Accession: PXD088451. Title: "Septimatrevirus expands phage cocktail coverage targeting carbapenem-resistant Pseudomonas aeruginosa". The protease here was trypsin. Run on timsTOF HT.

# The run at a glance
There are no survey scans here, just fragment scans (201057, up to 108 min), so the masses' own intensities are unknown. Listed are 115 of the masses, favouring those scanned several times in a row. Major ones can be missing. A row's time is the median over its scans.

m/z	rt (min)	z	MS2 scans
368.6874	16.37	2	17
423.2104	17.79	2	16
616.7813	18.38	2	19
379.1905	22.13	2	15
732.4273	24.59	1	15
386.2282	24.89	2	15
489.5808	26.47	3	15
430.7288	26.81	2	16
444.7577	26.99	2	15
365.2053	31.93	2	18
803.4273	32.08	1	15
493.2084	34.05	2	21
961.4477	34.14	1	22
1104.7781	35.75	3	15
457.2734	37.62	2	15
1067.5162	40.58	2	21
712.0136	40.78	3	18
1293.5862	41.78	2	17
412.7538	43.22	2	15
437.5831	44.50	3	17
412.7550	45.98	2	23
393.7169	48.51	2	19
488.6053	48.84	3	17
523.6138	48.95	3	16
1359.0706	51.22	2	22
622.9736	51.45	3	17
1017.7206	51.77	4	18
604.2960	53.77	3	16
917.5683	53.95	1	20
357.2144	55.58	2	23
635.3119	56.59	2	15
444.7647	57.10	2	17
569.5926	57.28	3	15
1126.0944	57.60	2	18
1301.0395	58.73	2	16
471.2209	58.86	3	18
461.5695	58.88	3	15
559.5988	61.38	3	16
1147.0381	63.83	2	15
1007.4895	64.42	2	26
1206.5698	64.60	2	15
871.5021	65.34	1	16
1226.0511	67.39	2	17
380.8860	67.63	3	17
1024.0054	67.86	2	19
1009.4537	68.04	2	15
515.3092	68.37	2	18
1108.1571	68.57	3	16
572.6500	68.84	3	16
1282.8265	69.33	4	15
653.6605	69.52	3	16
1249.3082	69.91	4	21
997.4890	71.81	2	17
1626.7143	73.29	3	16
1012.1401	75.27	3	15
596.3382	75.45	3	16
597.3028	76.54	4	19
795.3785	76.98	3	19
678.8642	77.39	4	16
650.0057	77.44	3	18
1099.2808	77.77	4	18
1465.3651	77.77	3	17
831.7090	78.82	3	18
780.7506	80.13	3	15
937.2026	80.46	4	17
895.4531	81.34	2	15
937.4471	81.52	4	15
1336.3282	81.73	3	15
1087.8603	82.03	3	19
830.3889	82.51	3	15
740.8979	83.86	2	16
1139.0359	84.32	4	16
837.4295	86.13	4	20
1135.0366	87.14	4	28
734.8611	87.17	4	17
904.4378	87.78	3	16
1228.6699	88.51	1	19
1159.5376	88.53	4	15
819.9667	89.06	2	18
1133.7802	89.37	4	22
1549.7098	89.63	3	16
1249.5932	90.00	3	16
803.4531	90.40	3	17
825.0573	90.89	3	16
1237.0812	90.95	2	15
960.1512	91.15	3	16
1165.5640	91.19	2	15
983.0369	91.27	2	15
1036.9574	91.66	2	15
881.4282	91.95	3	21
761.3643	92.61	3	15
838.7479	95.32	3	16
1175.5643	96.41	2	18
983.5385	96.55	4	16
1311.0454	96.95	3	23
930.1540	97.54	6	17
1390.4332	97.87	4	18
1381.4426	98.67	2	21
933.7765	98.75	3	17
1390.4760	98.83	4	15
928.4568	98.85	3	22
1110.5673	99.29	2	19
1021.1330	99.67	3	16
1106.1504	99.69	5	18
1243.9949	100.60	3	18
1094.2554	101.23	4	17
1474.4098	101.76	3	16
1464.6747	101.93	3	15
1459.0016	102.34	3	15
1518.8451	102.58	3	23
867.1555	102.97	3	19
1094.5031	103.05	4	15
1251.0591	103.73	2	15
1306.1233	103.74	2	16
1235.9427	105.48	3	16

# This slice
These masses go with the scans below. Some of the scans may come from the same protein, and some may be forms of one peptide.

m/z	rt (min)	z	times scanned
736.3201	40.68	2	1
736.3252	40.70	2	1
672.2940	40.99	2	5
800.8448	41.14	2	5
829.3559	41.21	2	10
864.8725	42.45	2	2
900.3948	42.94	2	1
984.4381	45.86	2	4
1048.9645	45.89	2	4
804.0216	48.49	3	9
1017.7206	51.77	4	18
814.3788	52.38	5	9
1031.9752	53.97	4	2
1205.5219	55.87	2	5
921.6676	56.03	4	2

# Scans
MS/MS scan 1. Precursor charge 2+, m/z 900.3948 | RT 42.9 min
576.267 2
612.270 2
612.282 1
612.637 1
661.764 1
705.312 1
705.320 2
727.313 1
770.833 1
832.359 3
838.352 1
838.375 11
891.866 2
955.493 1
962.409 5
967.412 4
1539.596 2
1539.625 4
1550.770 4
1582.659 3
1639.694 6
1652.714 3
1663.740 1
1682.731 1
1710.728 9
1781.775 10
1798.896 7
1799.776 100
Possible identities:
#1 FLGEEEQEPEHQEGAA (0.99)
Source protein: Virion protein (A0A6M4B745, Pseudomonas phage Epa15)
Peak labels: 576.267 b5; 612.270 y6; 705.312 b6; 727.313 b12 2+; 838.375 y8; 891.866 precursor-NH3 2+; 962.409 b8; 967.412 y9; 1539.625 y14; 1582.659 b13; 1639.694 b14; 1652.714 y15; 1682.731 a15; 1710.728 b15; 1799.776 precursor

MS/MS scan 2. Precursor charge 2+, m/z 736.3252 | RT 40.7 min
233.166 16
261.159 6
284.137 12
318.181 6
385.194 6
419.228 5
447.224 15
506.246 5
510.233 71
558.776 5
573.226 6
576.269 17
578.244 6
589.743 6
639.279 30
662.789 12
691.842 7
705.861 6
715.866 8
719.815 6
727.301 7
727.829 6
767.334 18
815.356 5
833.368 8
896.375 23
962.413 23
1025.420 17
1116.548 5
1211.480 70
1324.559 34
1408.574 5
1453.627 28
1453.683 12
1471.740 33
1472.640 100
Compared with scan 1, the neutral mass is about 328.14 Da lighter. The peaks in common include that scan's b5 and b8. Shifted by that mass: that scan's y6 to 284.137 (y2 here), y8 to 510.233 (y4 here), y9 to 639.279 (y5 here), y14 to 1211.480 (y10 here), y15 to 1324.559 (y11 here).
Possible identities:
#1 FLGEEEQEPEHQ (0.99)
Source protein: Virion protein (A0A6M4B745, Pseudomonas phage Epa15)
Peak labels: 233.166 a2; 261.159 b2; 284.137 y2; 318.181 b3; 419.228 a4; 447.224 b4; 510.233 y4; 576.269 b5; 639.279 y5; 662.789 y11 2+; 767.334 y6; 815.356 b7-H2O; 833.368 b7; 896.375 y7; 962.413 b8; 1025.420 y8; 1211.480 y10; 1324.559 y11

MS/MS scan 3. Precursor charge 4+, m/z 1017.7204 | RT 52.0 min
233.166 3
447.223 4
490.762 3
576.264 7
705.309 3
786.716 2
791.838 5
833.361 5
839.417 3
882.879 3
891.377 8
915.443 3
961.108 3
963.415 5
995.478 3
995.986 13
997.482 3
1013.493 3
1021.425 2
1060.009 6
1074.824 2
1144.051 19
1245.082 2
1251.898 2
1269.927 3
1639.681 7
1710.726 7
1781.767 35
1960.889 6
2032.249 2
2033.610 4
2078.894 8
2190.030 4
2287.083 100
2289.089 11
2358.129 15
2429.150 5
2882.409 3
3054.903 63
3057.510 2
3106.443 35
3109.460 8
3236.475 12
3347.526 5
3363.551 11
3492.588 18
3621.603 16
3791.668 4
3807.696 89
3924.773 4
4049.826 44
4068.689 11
Relative to scan 1, the neutral mass is about 2268.08 Da heavier. Recurring here: scan 1's b5, b6, b14 and b15. Shifted by that mass: that scan's y8 to 3106.443 (y29 here), y14 to 3807.696 (y35 here).
Possible identities:
#1 FLGEEEQEPEHQEGAAPAEPTDSEHLTEHPTLEGAQK (0.90)
Source protein: Virion protein (A0A6M4B745, Pseudomonas phage Epa15)
Peak labels: 233.166 a2; 447.223 b4; 490.762 y9 2+; 576.264 b5; 705.309 b6; 786.716 y22 3+; 791.838 b13 2+; 833.361 b7; 882.879 b16-NH3 2+; 891.377 b16 2+; 995.478 y18 2+; 1060.009 y19 2+; 1144.051 y21 2+; 1639.681 b14; 1710.726 b15; 1781.767 b16; 1960.889 y36 2+; 2078.894 b19; 2190.030 y20; 2287.083 y21; 2358.129 y22; 2429.150 y23; 3106.443 y29; 3363.551 y31; 3492.588 y32; 3621.603 y33; 3807.696 y35

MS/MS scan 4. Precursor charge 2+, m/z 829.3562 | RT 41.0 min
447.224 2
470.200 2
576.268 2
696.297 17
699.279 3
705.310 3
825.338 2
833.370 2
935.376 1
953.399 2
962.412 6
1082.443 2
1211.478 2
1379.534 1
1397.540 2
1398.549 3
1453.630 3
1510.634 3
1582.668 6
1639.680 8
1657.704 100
Against scan 1, this peptide measures about 142.08 Da lighter. The peaks in common include scan 1's b5, b6, b8 and b13. Moved by the same mass: that scan's y6 to 470.200 (y4 here), y8 to 696.297 (y6 here), y9 to 825.338 (y7 here), y14 to 1397.540 (y12 here), y15 to 1510.634 (y13 here).
Possible identities:
#1 FLGEEEQEPEHQEG (0.99)
Source protein: Virion protein (A0A6M4B745, Pseudomonas phage Epa15)
Peak labels: 447.224 b4; 470.200 y4; 576.268 b5; 696.297 y6; 699.279 y12 2+; 705.310 b6; 825.338 y7; 833.370 b7; 953.399 y8; 962.412 b8; 1082.443 y9; 1211.478 y10; 1379.534 y12-H2O; 1397.540 y12; 1398.549 y12 M+1; 1453.630 b12; 1510.634 y13; 1582.668 b13; 1657.704 precursor

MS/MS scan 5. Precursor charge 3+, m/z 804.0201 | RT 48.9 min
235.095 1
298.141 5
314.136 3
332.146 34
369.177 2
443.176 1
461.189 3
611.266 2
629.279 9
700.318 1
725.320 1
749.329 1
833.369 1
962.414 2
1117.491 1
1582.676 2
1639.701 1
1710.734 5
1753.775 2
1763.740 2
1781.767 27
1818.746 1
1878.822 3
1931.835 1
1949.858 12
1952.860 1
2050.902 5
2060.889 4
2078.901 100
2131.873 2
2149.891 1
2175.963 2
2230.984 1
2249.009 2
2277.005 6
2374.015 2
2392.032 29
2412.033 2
Compared with scan 1, this peptide measures about 610.26 Da heavier. The peaks in common include that scan's b8, b13, b14 and b15. Moved by the same mass: that scan's y14 to 2149.891 (y20 here).
Possible identities:
#1 FLGEEEQEPEHQEGAAPAEPTD (0.99)
Source protein: Virion protein (A0A6M4B745, Pseudomonas phage Epa15)
Peak labels: 235.095 y2; 298.141 internal PAE; 314.136 y3-H2O; 332.146 y3; 369.177 internal APAE; 443.176 y4-H2O; 461.189 y4; 611.266 y6-H2O; 629.279 y6; 700.318 y7; 833.369 b7; 962.414 b8; 1582.676 b13; 1639.701 b14; 1710.734 b15; 1753.775 a16; 1781.767 b16; 1878.822 b17; 1931.835 b18-H2O; 1949.858 b18; 2050.902 a19; 2060.889 b19-H2O; 2078.901 b19; 2131.873 y20-H2O; 2149.891 y20; 2175.963 b20; 2249.009 a21; 2277.005 b21

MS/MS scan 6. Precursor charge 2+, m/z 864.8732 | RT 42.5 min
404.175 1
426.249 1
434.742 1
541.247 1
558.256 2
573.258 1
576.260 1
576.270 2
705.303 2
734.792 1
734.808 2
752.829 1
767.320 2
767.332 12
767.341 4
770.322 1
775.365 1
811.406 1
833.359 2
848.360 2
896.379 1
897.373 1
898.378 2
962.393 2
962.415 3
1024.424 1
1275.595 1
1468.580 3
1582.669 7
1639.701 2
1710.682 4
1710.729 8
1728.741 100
Compared with scan 4, this peptide measures about 71.03 Da heavier. Recurring here: that scan's b5, b6, b7, b8 and b13. Moved by the same mass: that scan's y4 to 541.247 (y5 here), y6 to 767.332 (y7 here), y7 to 896.379 (y8 here), y8 to 1024.424 (y9 here), y12 to 1468.580 (y13 here).
Possible identities:
#1 FLGEEEQEPEHQEGA (0.99)
Source protein: Virion protein (A0A6M4B745, Pseudomonas phage Epa15)
Peak labels: 404.175 y4; 541.247 y5; 558.256 b5-H2O; 576.270 b5; 705.303 b6; 734.792 y13 2+; 767.332 y7; 833.359 b7; 896.379 y8; 962.415 b8; 1024.424 y9; 1468.580 y13; 1582.669 b13; 1639.701 b14; 1728.741 precursor

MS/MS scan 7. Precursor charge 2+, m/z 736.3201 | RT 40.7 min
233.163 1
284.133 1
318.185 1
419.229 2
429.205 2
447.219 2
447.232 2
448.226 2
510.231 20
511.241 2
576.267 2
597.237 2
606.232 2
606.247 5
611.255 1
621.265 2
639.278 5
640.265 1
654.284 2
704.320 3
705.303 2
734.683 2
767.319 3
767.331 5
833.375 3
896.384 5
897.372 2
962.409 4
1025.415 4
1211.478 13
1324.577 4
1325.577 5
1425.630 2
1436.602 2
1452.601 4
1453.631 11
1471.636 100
Same precursor as scan 2 and at about the same time. Recurring here: scan 2's y2, y4, y5, y6, y7, y8, y10 and y11.
Possible identities:
#1 FLGEEEQEPEHQ (0.99)
Source protein: Virion protein (A0A6M4B745, Pseudomonas phage Epa15)
Peak labels: 233.163 a2; 284.133 y2; 318.185 b3; 419.229 a4; 429.205 b4-H2O; 447.219 b4; 510.231 y4; 576.267 b5; 597.237 y10-H2O 2+; 606.247 y10 2+; 621.265 y5-H2O; 639.278 y5; 654.284 b11-H2O 2+; 705.303 b6; 767.331 y6; 833.375 b7; 896.384 y7; 962.409 b8; 1025.415 y8; 1211.478 y10; 1324.577 y11; 1325.577 b11; 1471.636 precursor

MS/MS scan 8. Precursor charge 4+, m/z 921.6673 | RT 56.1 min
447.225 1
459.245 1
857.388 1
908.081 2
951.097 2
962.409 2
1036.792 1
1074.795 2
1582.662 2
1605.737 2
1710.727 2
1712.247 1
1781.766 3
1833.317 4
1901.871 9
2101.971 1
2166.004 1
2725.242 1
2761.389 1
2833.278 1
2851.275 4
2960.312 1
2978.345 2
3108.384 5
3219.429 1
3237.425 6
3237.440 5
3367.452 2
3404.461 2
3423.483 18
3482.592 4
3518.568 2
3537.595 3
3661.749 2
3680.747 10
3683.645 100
Compared with scan 3, this peptide measures about 384.21 Da lighter. Shared peaks include scan 3's b4, b15 and b16. Moved by the same mass: scan 3's y32 to 3108.384 (y28 here), y33 to 3237.425 (y29 here).
Possible identities:
#1 FLGEEEQEPEHQEGAAPAEPTDSEHLTEHPTLE (0.90)
Source protein: Virion protein (A0A6M4B745, Pseudomonas phage Epa15)
Peak labels: 447.225 b4; 459.245 y4; 908.081 y25 3+; 951.097 y26 3+; 962.409 b8; 1036.792 y28 3+; 1582.662 b13; 1605.737 y14; 1710.727 b15; 1712.247 b31 2+; 1781.766 b16; 2101.971 y20; 2833.278 y26-H2O; 2851.275 y26; 3108.384 y28; 3219.429 y29-H2O; 3237.425 y29; 3423.483 b31; 3518.568 b32-H2O; 3683.645 precursor

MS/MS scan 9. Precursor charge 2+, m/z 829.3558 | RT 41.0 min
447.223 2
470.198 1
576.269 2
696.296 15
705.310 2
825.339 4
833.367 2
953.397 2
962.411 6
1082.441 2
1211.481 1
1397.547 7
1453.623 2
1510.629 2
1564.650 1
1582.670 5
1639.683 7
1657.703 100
Same precursor as scan 4 and at about the same time. Recurring here: scan 4's y4, y6, y7, y8, y9, y10, y12 and y13.
Possible identities:
#1 FLGEEEQEPEHQEG (0.99)
Source protein: Virion protein (A0A6M4B745, Pseudomonas phage Epa15)
Peak labels: 447.223 b4; 470.198 y4; 576.269 b5; 696.296 y6; 705.310 b6; 825.339 y7; 833.367 b7; 953.397 y8; 962.411 b8; 1082.441 y9; 1211.481 y10; 1397.547 y12; 1453.623 b12; 1510.629 y13; 1564.650 b13-H2O; 1582.670 b13; 1657.703 precursor

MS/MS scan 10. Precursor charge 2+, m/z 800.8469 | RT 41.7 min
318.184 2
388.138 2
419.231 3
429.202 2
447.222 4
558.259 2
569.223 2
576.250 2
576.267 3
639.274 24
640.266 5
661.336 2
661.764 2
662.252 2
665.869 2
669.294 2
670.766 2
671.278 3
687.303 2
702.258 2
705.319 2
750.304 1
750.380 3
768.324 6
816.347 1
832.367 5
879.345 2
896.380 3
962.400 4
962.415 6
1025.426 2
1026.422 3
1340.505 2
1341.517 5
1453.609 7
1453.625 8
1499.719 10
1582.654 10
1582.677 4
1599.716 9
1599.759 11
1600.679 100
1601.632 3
Relative to scan 9, this peptide measures about 57.02 Da lighter. Recurring here: that scan's b4, b5, b6, b8 and b12. Moved by the same mass: scan 9's y6 to 639.274 (y5 here), y7 to 768.324 (y6 here), y8 to 896.380 (y7 here), y9 to 1025.426 (y8 here), y12 to 1340.505 (y11 here).
Possible identities:
#1 FLGEEEQEPEHQE (0.99)
Source protein: Virion protein (A0A6M4B745, Pseudomonas phage Epa15)
Peak labels: 318.184 b3; 388.138 internal EEE; 419.231 a4; 429.202 internal LGEE; 447.222 b4; 558.259 b5-H2O; 569.223 y9-NH3 2+; 576.267 b5; 639.274 y5; 661.764 y11-H2O 2+; 662.252 y11-NH3 2+; 670.766 y11 2+; 687.303 b6-H2O; 705.319 b6; 750.304 y6-H2O; 768.324 y6; 816.347 b7-NH3; 879.345 y7-NH3; 896.380 y7; 962.415 b8; 1025.426 y8; 1340.505 y11; 1453.609 y12; 1453.625 b12; 1600.679 precursor

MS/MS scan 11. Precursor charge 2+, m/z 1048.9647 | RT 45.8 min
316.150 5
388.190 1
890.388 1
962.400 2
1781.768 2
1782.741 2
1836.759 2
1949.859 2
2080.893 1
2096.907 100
Against scan 5, the neutral mass is about 313.12 Da lighter. Shared peaks include that scan's b16 and b18. Moved by the same mass: scan 5's y6 to 316.150 (y3 here), y20 to 1836.759 (y17 here).
Possible identities:
#1 FLGEEEQEPEHQEGAAPAE (0.60)
Source protein: Virion protein (A0A6M4B745, Pseudomonas phage Epa15), if the peptide is right
Peak labels: 316.150 y3; 1781.768 b16; 1836.759 y17; 1949.859 b18; 2096.907 precursor

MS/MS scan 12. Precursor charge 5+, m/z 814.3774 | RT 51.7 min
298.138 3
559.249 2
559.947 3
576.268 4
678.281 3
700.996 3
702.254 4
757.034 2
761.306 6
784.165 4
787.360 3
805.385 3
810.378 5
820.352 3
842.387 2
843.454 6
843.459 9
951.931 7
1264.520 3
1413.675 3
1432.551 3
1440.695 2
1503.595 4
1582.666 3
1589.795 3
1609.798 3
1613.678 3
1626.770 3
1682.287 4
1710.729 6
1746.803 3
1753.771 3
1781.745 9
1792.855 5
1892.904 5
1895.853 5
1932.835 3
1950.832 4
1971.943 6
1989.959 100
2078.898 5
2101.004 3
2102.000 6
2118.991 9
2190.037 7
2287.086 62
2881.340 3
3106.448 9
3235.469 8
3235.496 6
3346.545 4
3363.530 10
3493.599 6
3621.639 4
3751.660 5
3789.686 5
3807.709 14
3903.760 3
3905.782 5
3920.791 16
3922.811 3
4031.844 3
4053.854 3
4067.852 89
Same neutral mass as scan 3, at another charge and at about the same time. The peaks in common include scan 3's b16, b19, y20, y21, y29, y31, y33 and y35.
Possible identities:
#1 FLGEEEQEPEHQEGAAPAEPTDSEHLTEHPTLEGAQK (0.99)
Source protein: Virion protein (A0A6M4B745, Pseudomonas phage Epa15)
Peak labels: 576.268 b5; 678.281 internal PEHQEG; 820.352 b14 2+; 843.459 y8; 1440.695 y27 2+; 1582.666 b13; 1589.795 y14; 1682.287 y31 2+; 1710.729 b15; 1746.803 y32 2+; 1753.771 a16; 1781.745 b16; 1892.904 y17; 1895.853 y35-NH3 2+; 1932.835 b18-NH3; 1971.943 y18-H2O; 1989.959 y18; 2078.898 b19; 2101.004 y19-H2O; 2102.000 y19-NH3; 2118.991 y19; 2190.037 y20; 2287.086 y21; 3106.448 y29; 3235.469 y30; 3346.545 y31-NH3; 3363.530 y31; 3621.639 y33; 3789.686 y35-H2O; 3807.709 y35; 3903.760 b36-H2O; 3920.791 y36; 4067.852 precursor

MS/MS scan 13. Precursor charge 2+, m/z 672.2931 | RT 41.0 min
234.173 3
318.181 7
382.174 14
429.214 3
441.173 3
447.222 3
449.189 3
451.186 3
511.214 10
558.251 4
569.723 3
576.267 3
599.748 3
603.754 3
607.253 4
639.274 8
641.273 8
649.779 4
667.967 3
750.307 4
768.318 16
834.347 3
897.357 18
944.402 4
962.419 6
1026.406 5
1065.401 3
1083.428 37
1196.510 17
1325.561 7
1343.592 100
Against scan 7, this peptide measures about 128.05 Da lighter. The peaks in common include that scan's b3, b4, b5 and b8. Shifted by that mass: scan 7's y4 to 382.174 (y3 here), y5 to 511.214 (y4 here), y6 to 639.274 (y5 here), y7 to 768.318 (y6 here), y8 to 897.357 (y7 here).
Possible identities:
#1 FLGEEEQEPEH (0.99)
Source protein: Virion protein (A0A6M4B745, Pseudomonas phage Epa15)
Peak labels: 318.181 b3; 382.174 y3; 429.214 b4-H2O; 447.222 b4; 449.189 y7 2+; 511.214 y4; 558.251 b5-H2O; 576.267 b5; 639.274 y5; 750.307 y6-H2O; 768.318 y6; 897.357 y7; 944.402 b8-H2O; 962.419 b8; 1026.406 y8; 1065.401 y9-H2O; 1083.428 y9; 1196.510 y10

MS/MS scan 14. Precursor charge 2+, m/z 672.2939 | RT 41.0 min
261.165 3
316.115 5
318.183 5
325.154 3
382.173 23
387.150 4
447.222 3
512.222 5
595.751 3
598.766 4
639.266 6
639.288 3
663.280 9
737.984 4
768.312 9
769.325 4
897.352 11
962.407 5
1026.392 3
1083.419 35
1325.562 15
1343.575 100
Same precursor as scan 13 and at about the same time. Shared peaks include that scan's b4, b8, y3, y5, y6, y7, y8 and y9.
Possible identities:
#1 FLGEEEQEPEH (0.99)
Source protein: Virion protein (A0A6M4B745, Pseudomonas phage Epa15)
Peak labels: 261.165 b2; 316.115 internal GEE; 318.183 b3; 382.173 y3; 387.150 internal EEQ; 447.222 b4; 598.766 y10 2+; 639.266 y5; 663.280 precursor-H2O 2+; 768.312 y6; 897.352 y7; 962.407 b8; 1026.392 y8; 1083.419 y9; 1343.575 precursor

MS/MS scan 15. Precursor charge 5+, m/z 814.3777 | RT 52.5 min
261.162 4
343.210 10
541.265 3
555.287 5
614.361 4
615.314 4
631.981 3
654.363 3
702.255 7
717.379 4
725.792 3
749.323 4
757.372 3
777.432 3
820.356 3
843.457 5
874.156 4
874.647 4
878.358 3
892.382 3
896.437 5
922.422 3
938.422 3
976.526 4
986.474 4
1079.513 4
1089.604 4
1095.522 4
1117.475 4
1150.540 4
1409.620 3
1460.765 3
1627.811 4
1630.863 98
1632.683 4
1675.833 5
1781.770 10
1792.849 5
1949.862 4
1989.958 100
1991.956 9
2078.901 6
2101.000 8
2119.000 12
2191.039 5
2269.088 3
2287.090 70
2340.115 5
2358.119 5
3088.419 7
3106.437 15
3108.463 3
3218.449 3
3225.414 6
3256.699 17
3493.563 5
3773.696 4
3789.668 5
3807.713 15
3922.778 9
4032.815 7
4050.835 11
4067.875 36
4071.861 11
The same neutral mass as scan 3, at another charge and at about the same time. The peaks in common include scan 3's b16, b19, y21, y22, y29 and y35.
Possible identities:
#1 FLGEEEQEPEHQEGAAPAEPTDSEHLTEHPTLEGAQK (0.90)
Source protein: Virion protein (A0A6M4B745, Pseudomonas phage Epa15)
Peak labels: 261.162 b2; 555.287 y10 2+; 820.356 b14 2+; 843.457 y8; 896.437 y16 2+; 986.474 y18-H2O 2+; 1095.522 y20 2+; 1460.765 y13; 1781.770 b16; 1949.862 b18; 1989.958 y18; 2078.901 b19; 2101.000 y19-H2O; 2119.000 y19; 2269.088 y21-H2O; 2287.090 y21; 2340.115 y22-H2O; 2358.119 y22; 3088.419 y29-H2O; 3106.437 y29; 3218.449 y30-NH3; 3225.414 b29; 3789.668 y35-H2O; 3807.713 y35; 4067.875 precursor

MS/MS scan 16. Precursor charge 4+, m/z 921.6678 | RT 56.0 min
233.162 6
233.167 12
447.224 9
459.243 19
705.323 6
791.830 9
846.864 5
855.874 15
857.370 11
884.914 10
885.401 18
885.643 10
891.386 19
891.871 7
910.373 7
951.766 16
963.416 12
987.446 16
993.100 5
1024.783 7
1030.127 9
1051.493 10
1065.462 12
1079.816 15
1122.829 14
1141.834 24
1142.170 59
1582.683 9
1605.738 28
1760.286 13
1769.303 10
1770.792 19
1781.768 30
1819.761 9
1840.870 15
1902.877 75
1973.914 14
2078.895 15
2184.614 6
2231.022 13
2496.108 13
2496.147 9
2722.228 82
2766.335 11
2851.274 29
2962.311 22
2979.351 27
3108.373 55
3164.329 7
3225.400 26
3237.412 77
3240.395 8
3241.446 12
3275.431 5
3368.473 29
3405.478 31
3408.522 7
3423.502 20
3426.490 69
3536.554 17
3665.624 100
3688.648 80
The same precursor as scan 8 and at about the same time. The peaks in common include that scan's b13, b16, b31, y4, y14, y26, y28 and y29.
Possible identities:
#1 FLGEEEQEPEHQEGAAPAEPTDSEHLTEHPTLE (0.99)
Source protein: Virion protein (A0A6M4B745, Pseudomonas phage Epa15)
Peak labels: 233.167 a2; 447.224 b4; 459.243 y4; 791.830 b13 2+; 846.864 b15-H2O 2+; 855.874 b15 2+; 891.386 b16 2+; 987.446 y18 2+; 1030.127 b28 3+; 1051.493 y20 2+; 1079.816 y29 3+; 1122.829 y30 3+; 1141.834 b31 3+; 1142.170 b31 3+ M+1; 1582.683 b13; 1605.738 y14; 1760.286 b32-NH3 2+; 1781.768 b16; 1902.877 y17; 1973.914 y18; 2078.895 b19; 2231.022 y21; 2496.108 y23; 2722.228 y25; 2851.274 y26; 2962.311 y27-NH3; 2979.351 y27; 3108.373 y28; 3225.400 b29; 3237.412 y29; 3405.478 b31-H2O; 3423.502 b31; 3536.554 b32

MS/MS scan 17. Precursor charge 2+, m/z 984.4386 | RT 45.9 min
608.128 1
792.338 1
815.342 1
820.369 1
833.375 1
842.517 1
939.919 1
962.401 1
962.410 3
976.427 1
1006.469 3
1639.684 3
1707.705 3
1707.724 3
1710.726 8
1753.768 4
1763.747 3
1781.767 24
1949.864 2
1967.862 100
Compared with scan 1, the neutral mass is about 168.09 Da heavier. Recurring here: scan 1's b8, b14 and b15. Shifted by that mass: that scan's y8 to 1006.469 (y10 here), y14 to 1707.705 (y16 here).
Possible identities:
#1 FLGEEEQEPEHQEGAAPA (0.90)
Source protein: Virion protein (A0A6M4B745, Pseudomonas phage Epa15)
Peak labels: 815.342 b7-H2O; 833.375 b7; 939.919 b17 2+; 962.410 b8; 1006.469 y10; 1639.684 b14; 1707.705 y16; 1710.726 b15; 1753.768 a16; 1763.747 b16-H2O; 1781.767 b16; 1967.862 precursor

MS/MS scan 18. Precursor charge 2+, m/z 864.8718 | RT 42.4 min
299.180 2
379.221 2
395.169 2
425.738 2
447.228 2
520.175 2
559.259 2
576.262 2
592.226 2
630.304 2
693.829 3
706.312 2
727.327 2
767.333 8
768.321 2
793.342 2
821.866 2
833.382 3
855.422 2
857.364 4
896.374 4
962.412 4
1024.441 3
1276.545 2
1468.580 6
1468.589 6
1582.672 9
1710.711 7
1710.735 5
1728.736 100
The same precursor as scan 6 and at about the same time. Shared peaks include scan 6's b5, b8, b13, y7, y8, y9 and y13.
Possible identities:
#1 FLGEEEQEPEHQEGA (0.99)
Source protein: Virion protein (A0A6M4B745, Pseudomonas phage Epa15)
Peak labels: 395.169 internal EHQ; 447.228 b4; 576.262 b5; 727.327 b12 2+; 767.333 y7; 833.382 b7; 896.374 y8; 962.412 b8; 1024.441 y9; 1468.580 y13; 1582.672 b13; 1728.736 precursor

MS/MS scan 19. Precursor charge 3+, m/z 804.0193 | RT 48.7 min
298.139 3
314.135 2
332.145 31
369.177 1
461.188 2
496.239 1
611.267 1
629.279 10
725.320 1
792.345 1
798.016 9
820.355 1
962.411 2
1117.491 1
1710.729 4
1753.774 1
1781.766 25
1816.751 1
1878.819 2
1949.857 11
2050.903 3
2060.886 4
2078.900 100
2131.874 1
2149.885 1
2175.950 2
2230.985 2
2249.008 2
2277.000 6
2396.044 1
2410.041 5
The same precursor as scan 5 and at about the same time. The peaks in common include that scan's b18, b19, b20, b21, y3, y4, y6 and y20.
Possible identities:
#1 FLGEEEQEPEHQEGAAPAEPTD (0.90)
Source protein: Virion protein (A0A6M4B745, Pseudomonas phage Epa15)
Peak labels: 298.139 internal PAE; 314.135 y3-H2O; 332.145 y3; 369.177 internal APAE; 461.188 y4; 496.239 internal PAEPT; 611.267 y6-H2O; 629.279 y6; 798.016 precursor-H2O 3+; 820.355 b14 2+; 962.411 b8; 1710.729 b15; 1753.774 a16; 1781.766 b16; 1878.819 b17; 1949.857 b18; 2050.903 a19; 2060.886 b19-H2O; 2078.900 b19; 2131.874 y20-H2O; 2149.885 y20; 2175.950 b20; 2249.008 a21; 2277.000 b21; 2410.041 precursor

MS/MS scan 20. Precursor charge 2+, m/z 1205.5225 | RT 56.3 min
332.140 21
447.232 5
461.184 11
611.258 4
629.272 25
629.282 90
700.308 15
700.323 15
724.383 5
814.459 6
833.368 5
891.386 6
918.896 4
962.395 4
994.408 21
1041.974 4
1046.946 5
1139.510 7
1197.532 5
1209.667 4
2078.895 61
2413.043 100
The same neutral mass as scan 19, in a different charge state, but 8 min later. The peaks in common include scan 19's b8, b19, y3, y4 and y6.
Possible identities:
#1 FLGEEEQEPEHQEGAAPAEPTD (0.90)
Source protein: Virion protein (A0A6M4B745, Pseudomonas phage Epa15)
Peak labels: 332.140 y3; 447.232 b4; 461.184 y4; 611.258 y6-H2O; 629.282 y6; 700.308 y7; 833.368 b7; 891.386 b16 2+; 962.395 b8; 1046.946 y19 2+; 2078.895 b19

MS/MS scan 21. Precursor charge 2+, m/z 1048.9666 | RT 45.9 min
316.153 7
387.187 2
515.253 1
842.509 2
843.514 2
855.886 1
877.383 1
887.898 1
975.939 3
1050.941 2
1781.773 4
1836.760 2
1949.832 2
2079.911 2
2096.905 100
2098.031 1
Relative to scan 19, the neutral mass is about 313.12 Da lighter. Shared peaks include that scan's b16 and b18. Moved by the same mass: scan 19's y6 to 316.153 (y3 here), y20 to 1836.760 (y17 here).
Possible identities:
#1 FLGEEEQEPEHQEGAAPAE (0.90)
Source protein: Virion protein (A0A6M4B745, Pseudomonas phage Epa15)
Peak labels: 316.153 y3; 387.187 y4; 515.253 y6; 855.886 b15 2+; 1781.773 b16; 1836.760 y17; 1949.832 b18; 2096.905 precursor

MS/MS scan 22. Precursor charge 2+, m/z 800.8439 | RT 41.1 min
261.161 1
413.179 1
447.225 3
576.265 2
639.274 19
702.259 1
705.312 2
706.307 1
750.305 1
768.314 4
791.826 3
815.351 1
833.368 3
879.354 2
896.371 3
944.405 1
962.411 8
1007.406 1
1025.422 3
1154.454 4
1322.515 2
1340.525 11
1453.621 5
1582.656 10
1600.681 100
The same precursor as scan 10. The peaks in common include that scan's b6, b8, b12, y5, y6, y7, y8 and y11.
Possible identities:
#1 FLGEEEQEPEHQE (0.99)
Source protein: Virion protein (A0A6M4B745, Pseudomonas phage Epa15)
Peak labels: 261.161 b2; 413.179 y3; 447.225 b4; 576.265 b5; 639.274 y5; 705.312 b6; 750.305 y6-H2O; 768.314 y6; 791.826 precursor-H2O 2+; 815.351 b7-H2O; 833.368 b7; 879.354 y7-NH3; 896.371 y7; 944.405 b8-H2O; 962.411 b8; 1007.406 y8-H2O; 1025.422 y8; 1154.454 y9; 1322.515 y11-H2O; 1340.525 y11; 1453.621 b12; 1600.681 precursor

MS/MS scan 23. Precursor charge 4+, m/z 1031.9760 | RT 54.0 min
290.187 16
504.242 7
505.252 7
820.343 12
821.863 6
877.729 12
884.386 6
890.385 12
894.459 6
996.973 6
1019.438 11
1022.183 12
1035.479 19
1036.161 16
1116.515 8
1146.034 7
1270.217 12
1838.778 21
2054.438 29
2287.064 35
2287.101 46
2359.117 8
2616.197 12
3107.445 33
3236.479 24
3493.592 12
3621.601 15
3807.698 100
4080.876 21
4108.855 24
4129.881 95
Possible identities:
#1 [Carbamidomethyl]-FLGEEEQEPEHQEGAAPAEPTDSEHLTEHPTLEGAQK (0.25)
#2 FLGE[Carbamidomethyl]EEQEPEHQEGAAPAEPTDSEHLTEHPTLEGAQK (0.10)
Same sequence; the site is what is uncertain.
Source protein: Virion protein (A0A6M4B745, Pseudomonas phage Epa15), if the peptide is right
Peak labels for the first candidate: 290.187 a2; 504.242 b4; 820.343 b13 2+; 884.386 b15 2+; 890.385 b7; 1019.438 b8; 1036.161 y29 3+; 1838.778 b16; 2287.101 y21; 3621.601 y33; 3807.698 y35

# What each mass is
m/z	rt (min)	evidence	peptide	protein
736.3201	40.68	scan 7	FLGEEEQEPEHQ	Virion protein (A0A6M4B745)
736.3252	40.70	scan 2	FLGEEEQEPEHQ	Virion protein (A0A6M4B745)
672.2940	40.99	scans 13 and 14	FLGEEEQEPEH	Virion protein (A0A6M4B745)
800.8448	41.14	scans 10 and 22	FLGEEEQEPEHQE	Virion protein (A0A6M4B745)
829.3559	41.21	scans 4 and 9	FLGEEEQEPEHQEG	Virion protein (A0A6M4B745)
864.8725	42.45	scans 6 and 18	FLGEEEQEPEHQEGA	Virion protein (A0A6M4B745)
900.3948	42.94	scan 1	FLGEEEQEPEHQEGAA	Virion protein (A0A6M4B745)
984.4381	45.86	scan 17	FLGEEEQEPEHQEGAAPA	Virion protein (A0A6M4B745)
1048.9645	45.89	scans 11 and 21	FLGEEEQEPEHQEGAAPAE	Virion protein (A0A6M4B745)
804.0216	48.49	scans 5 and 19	FLGEEEQEPEHQEGAAPAEPTD	Virion protein (A0A6M4B745)
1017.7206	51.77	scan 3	FLGEEEQEPEHQEGAAPAEPTDSEHLTEHPTLEGAQK	Virion protein (A0A6M4B745)
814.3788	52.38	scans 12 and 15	FLGEEEQEPEHQEGAAPAEPTDSEHLTEHPTLEGAQK	Virion protein (A0A6M4B745)
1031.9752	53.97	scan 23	[Carbamidomethyl]-FLGEEEQEPEHQEGAAPAEPTDSEHLTEHPTLEGAQK (only a guess)	Virion protein (A0A6M4B745), if the peptide is right
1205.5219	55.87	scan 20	FLGEEEQEPEHQEGAAPAEPTD	Virion protein (A0A6M4B745)
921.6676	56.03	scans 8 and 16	FLGEEEQEPEHQEGAAPAEPTDSEHLTEHPTLE	Virion protein (A0A6M4B745)

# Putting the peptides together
- Scans 1, 2, 3, 4, 5, 6, 7, 8, 9, 10, 12, 13, 14, 15, 16, 17, 18, 19, 20, 21 and 22: 11 peptides of Virion protein (A0A6M4B745, Pseudomonas phage Epa15). These scans cover residues 234-270 of its 477 residues. Scans 11 and 23 may belong here too.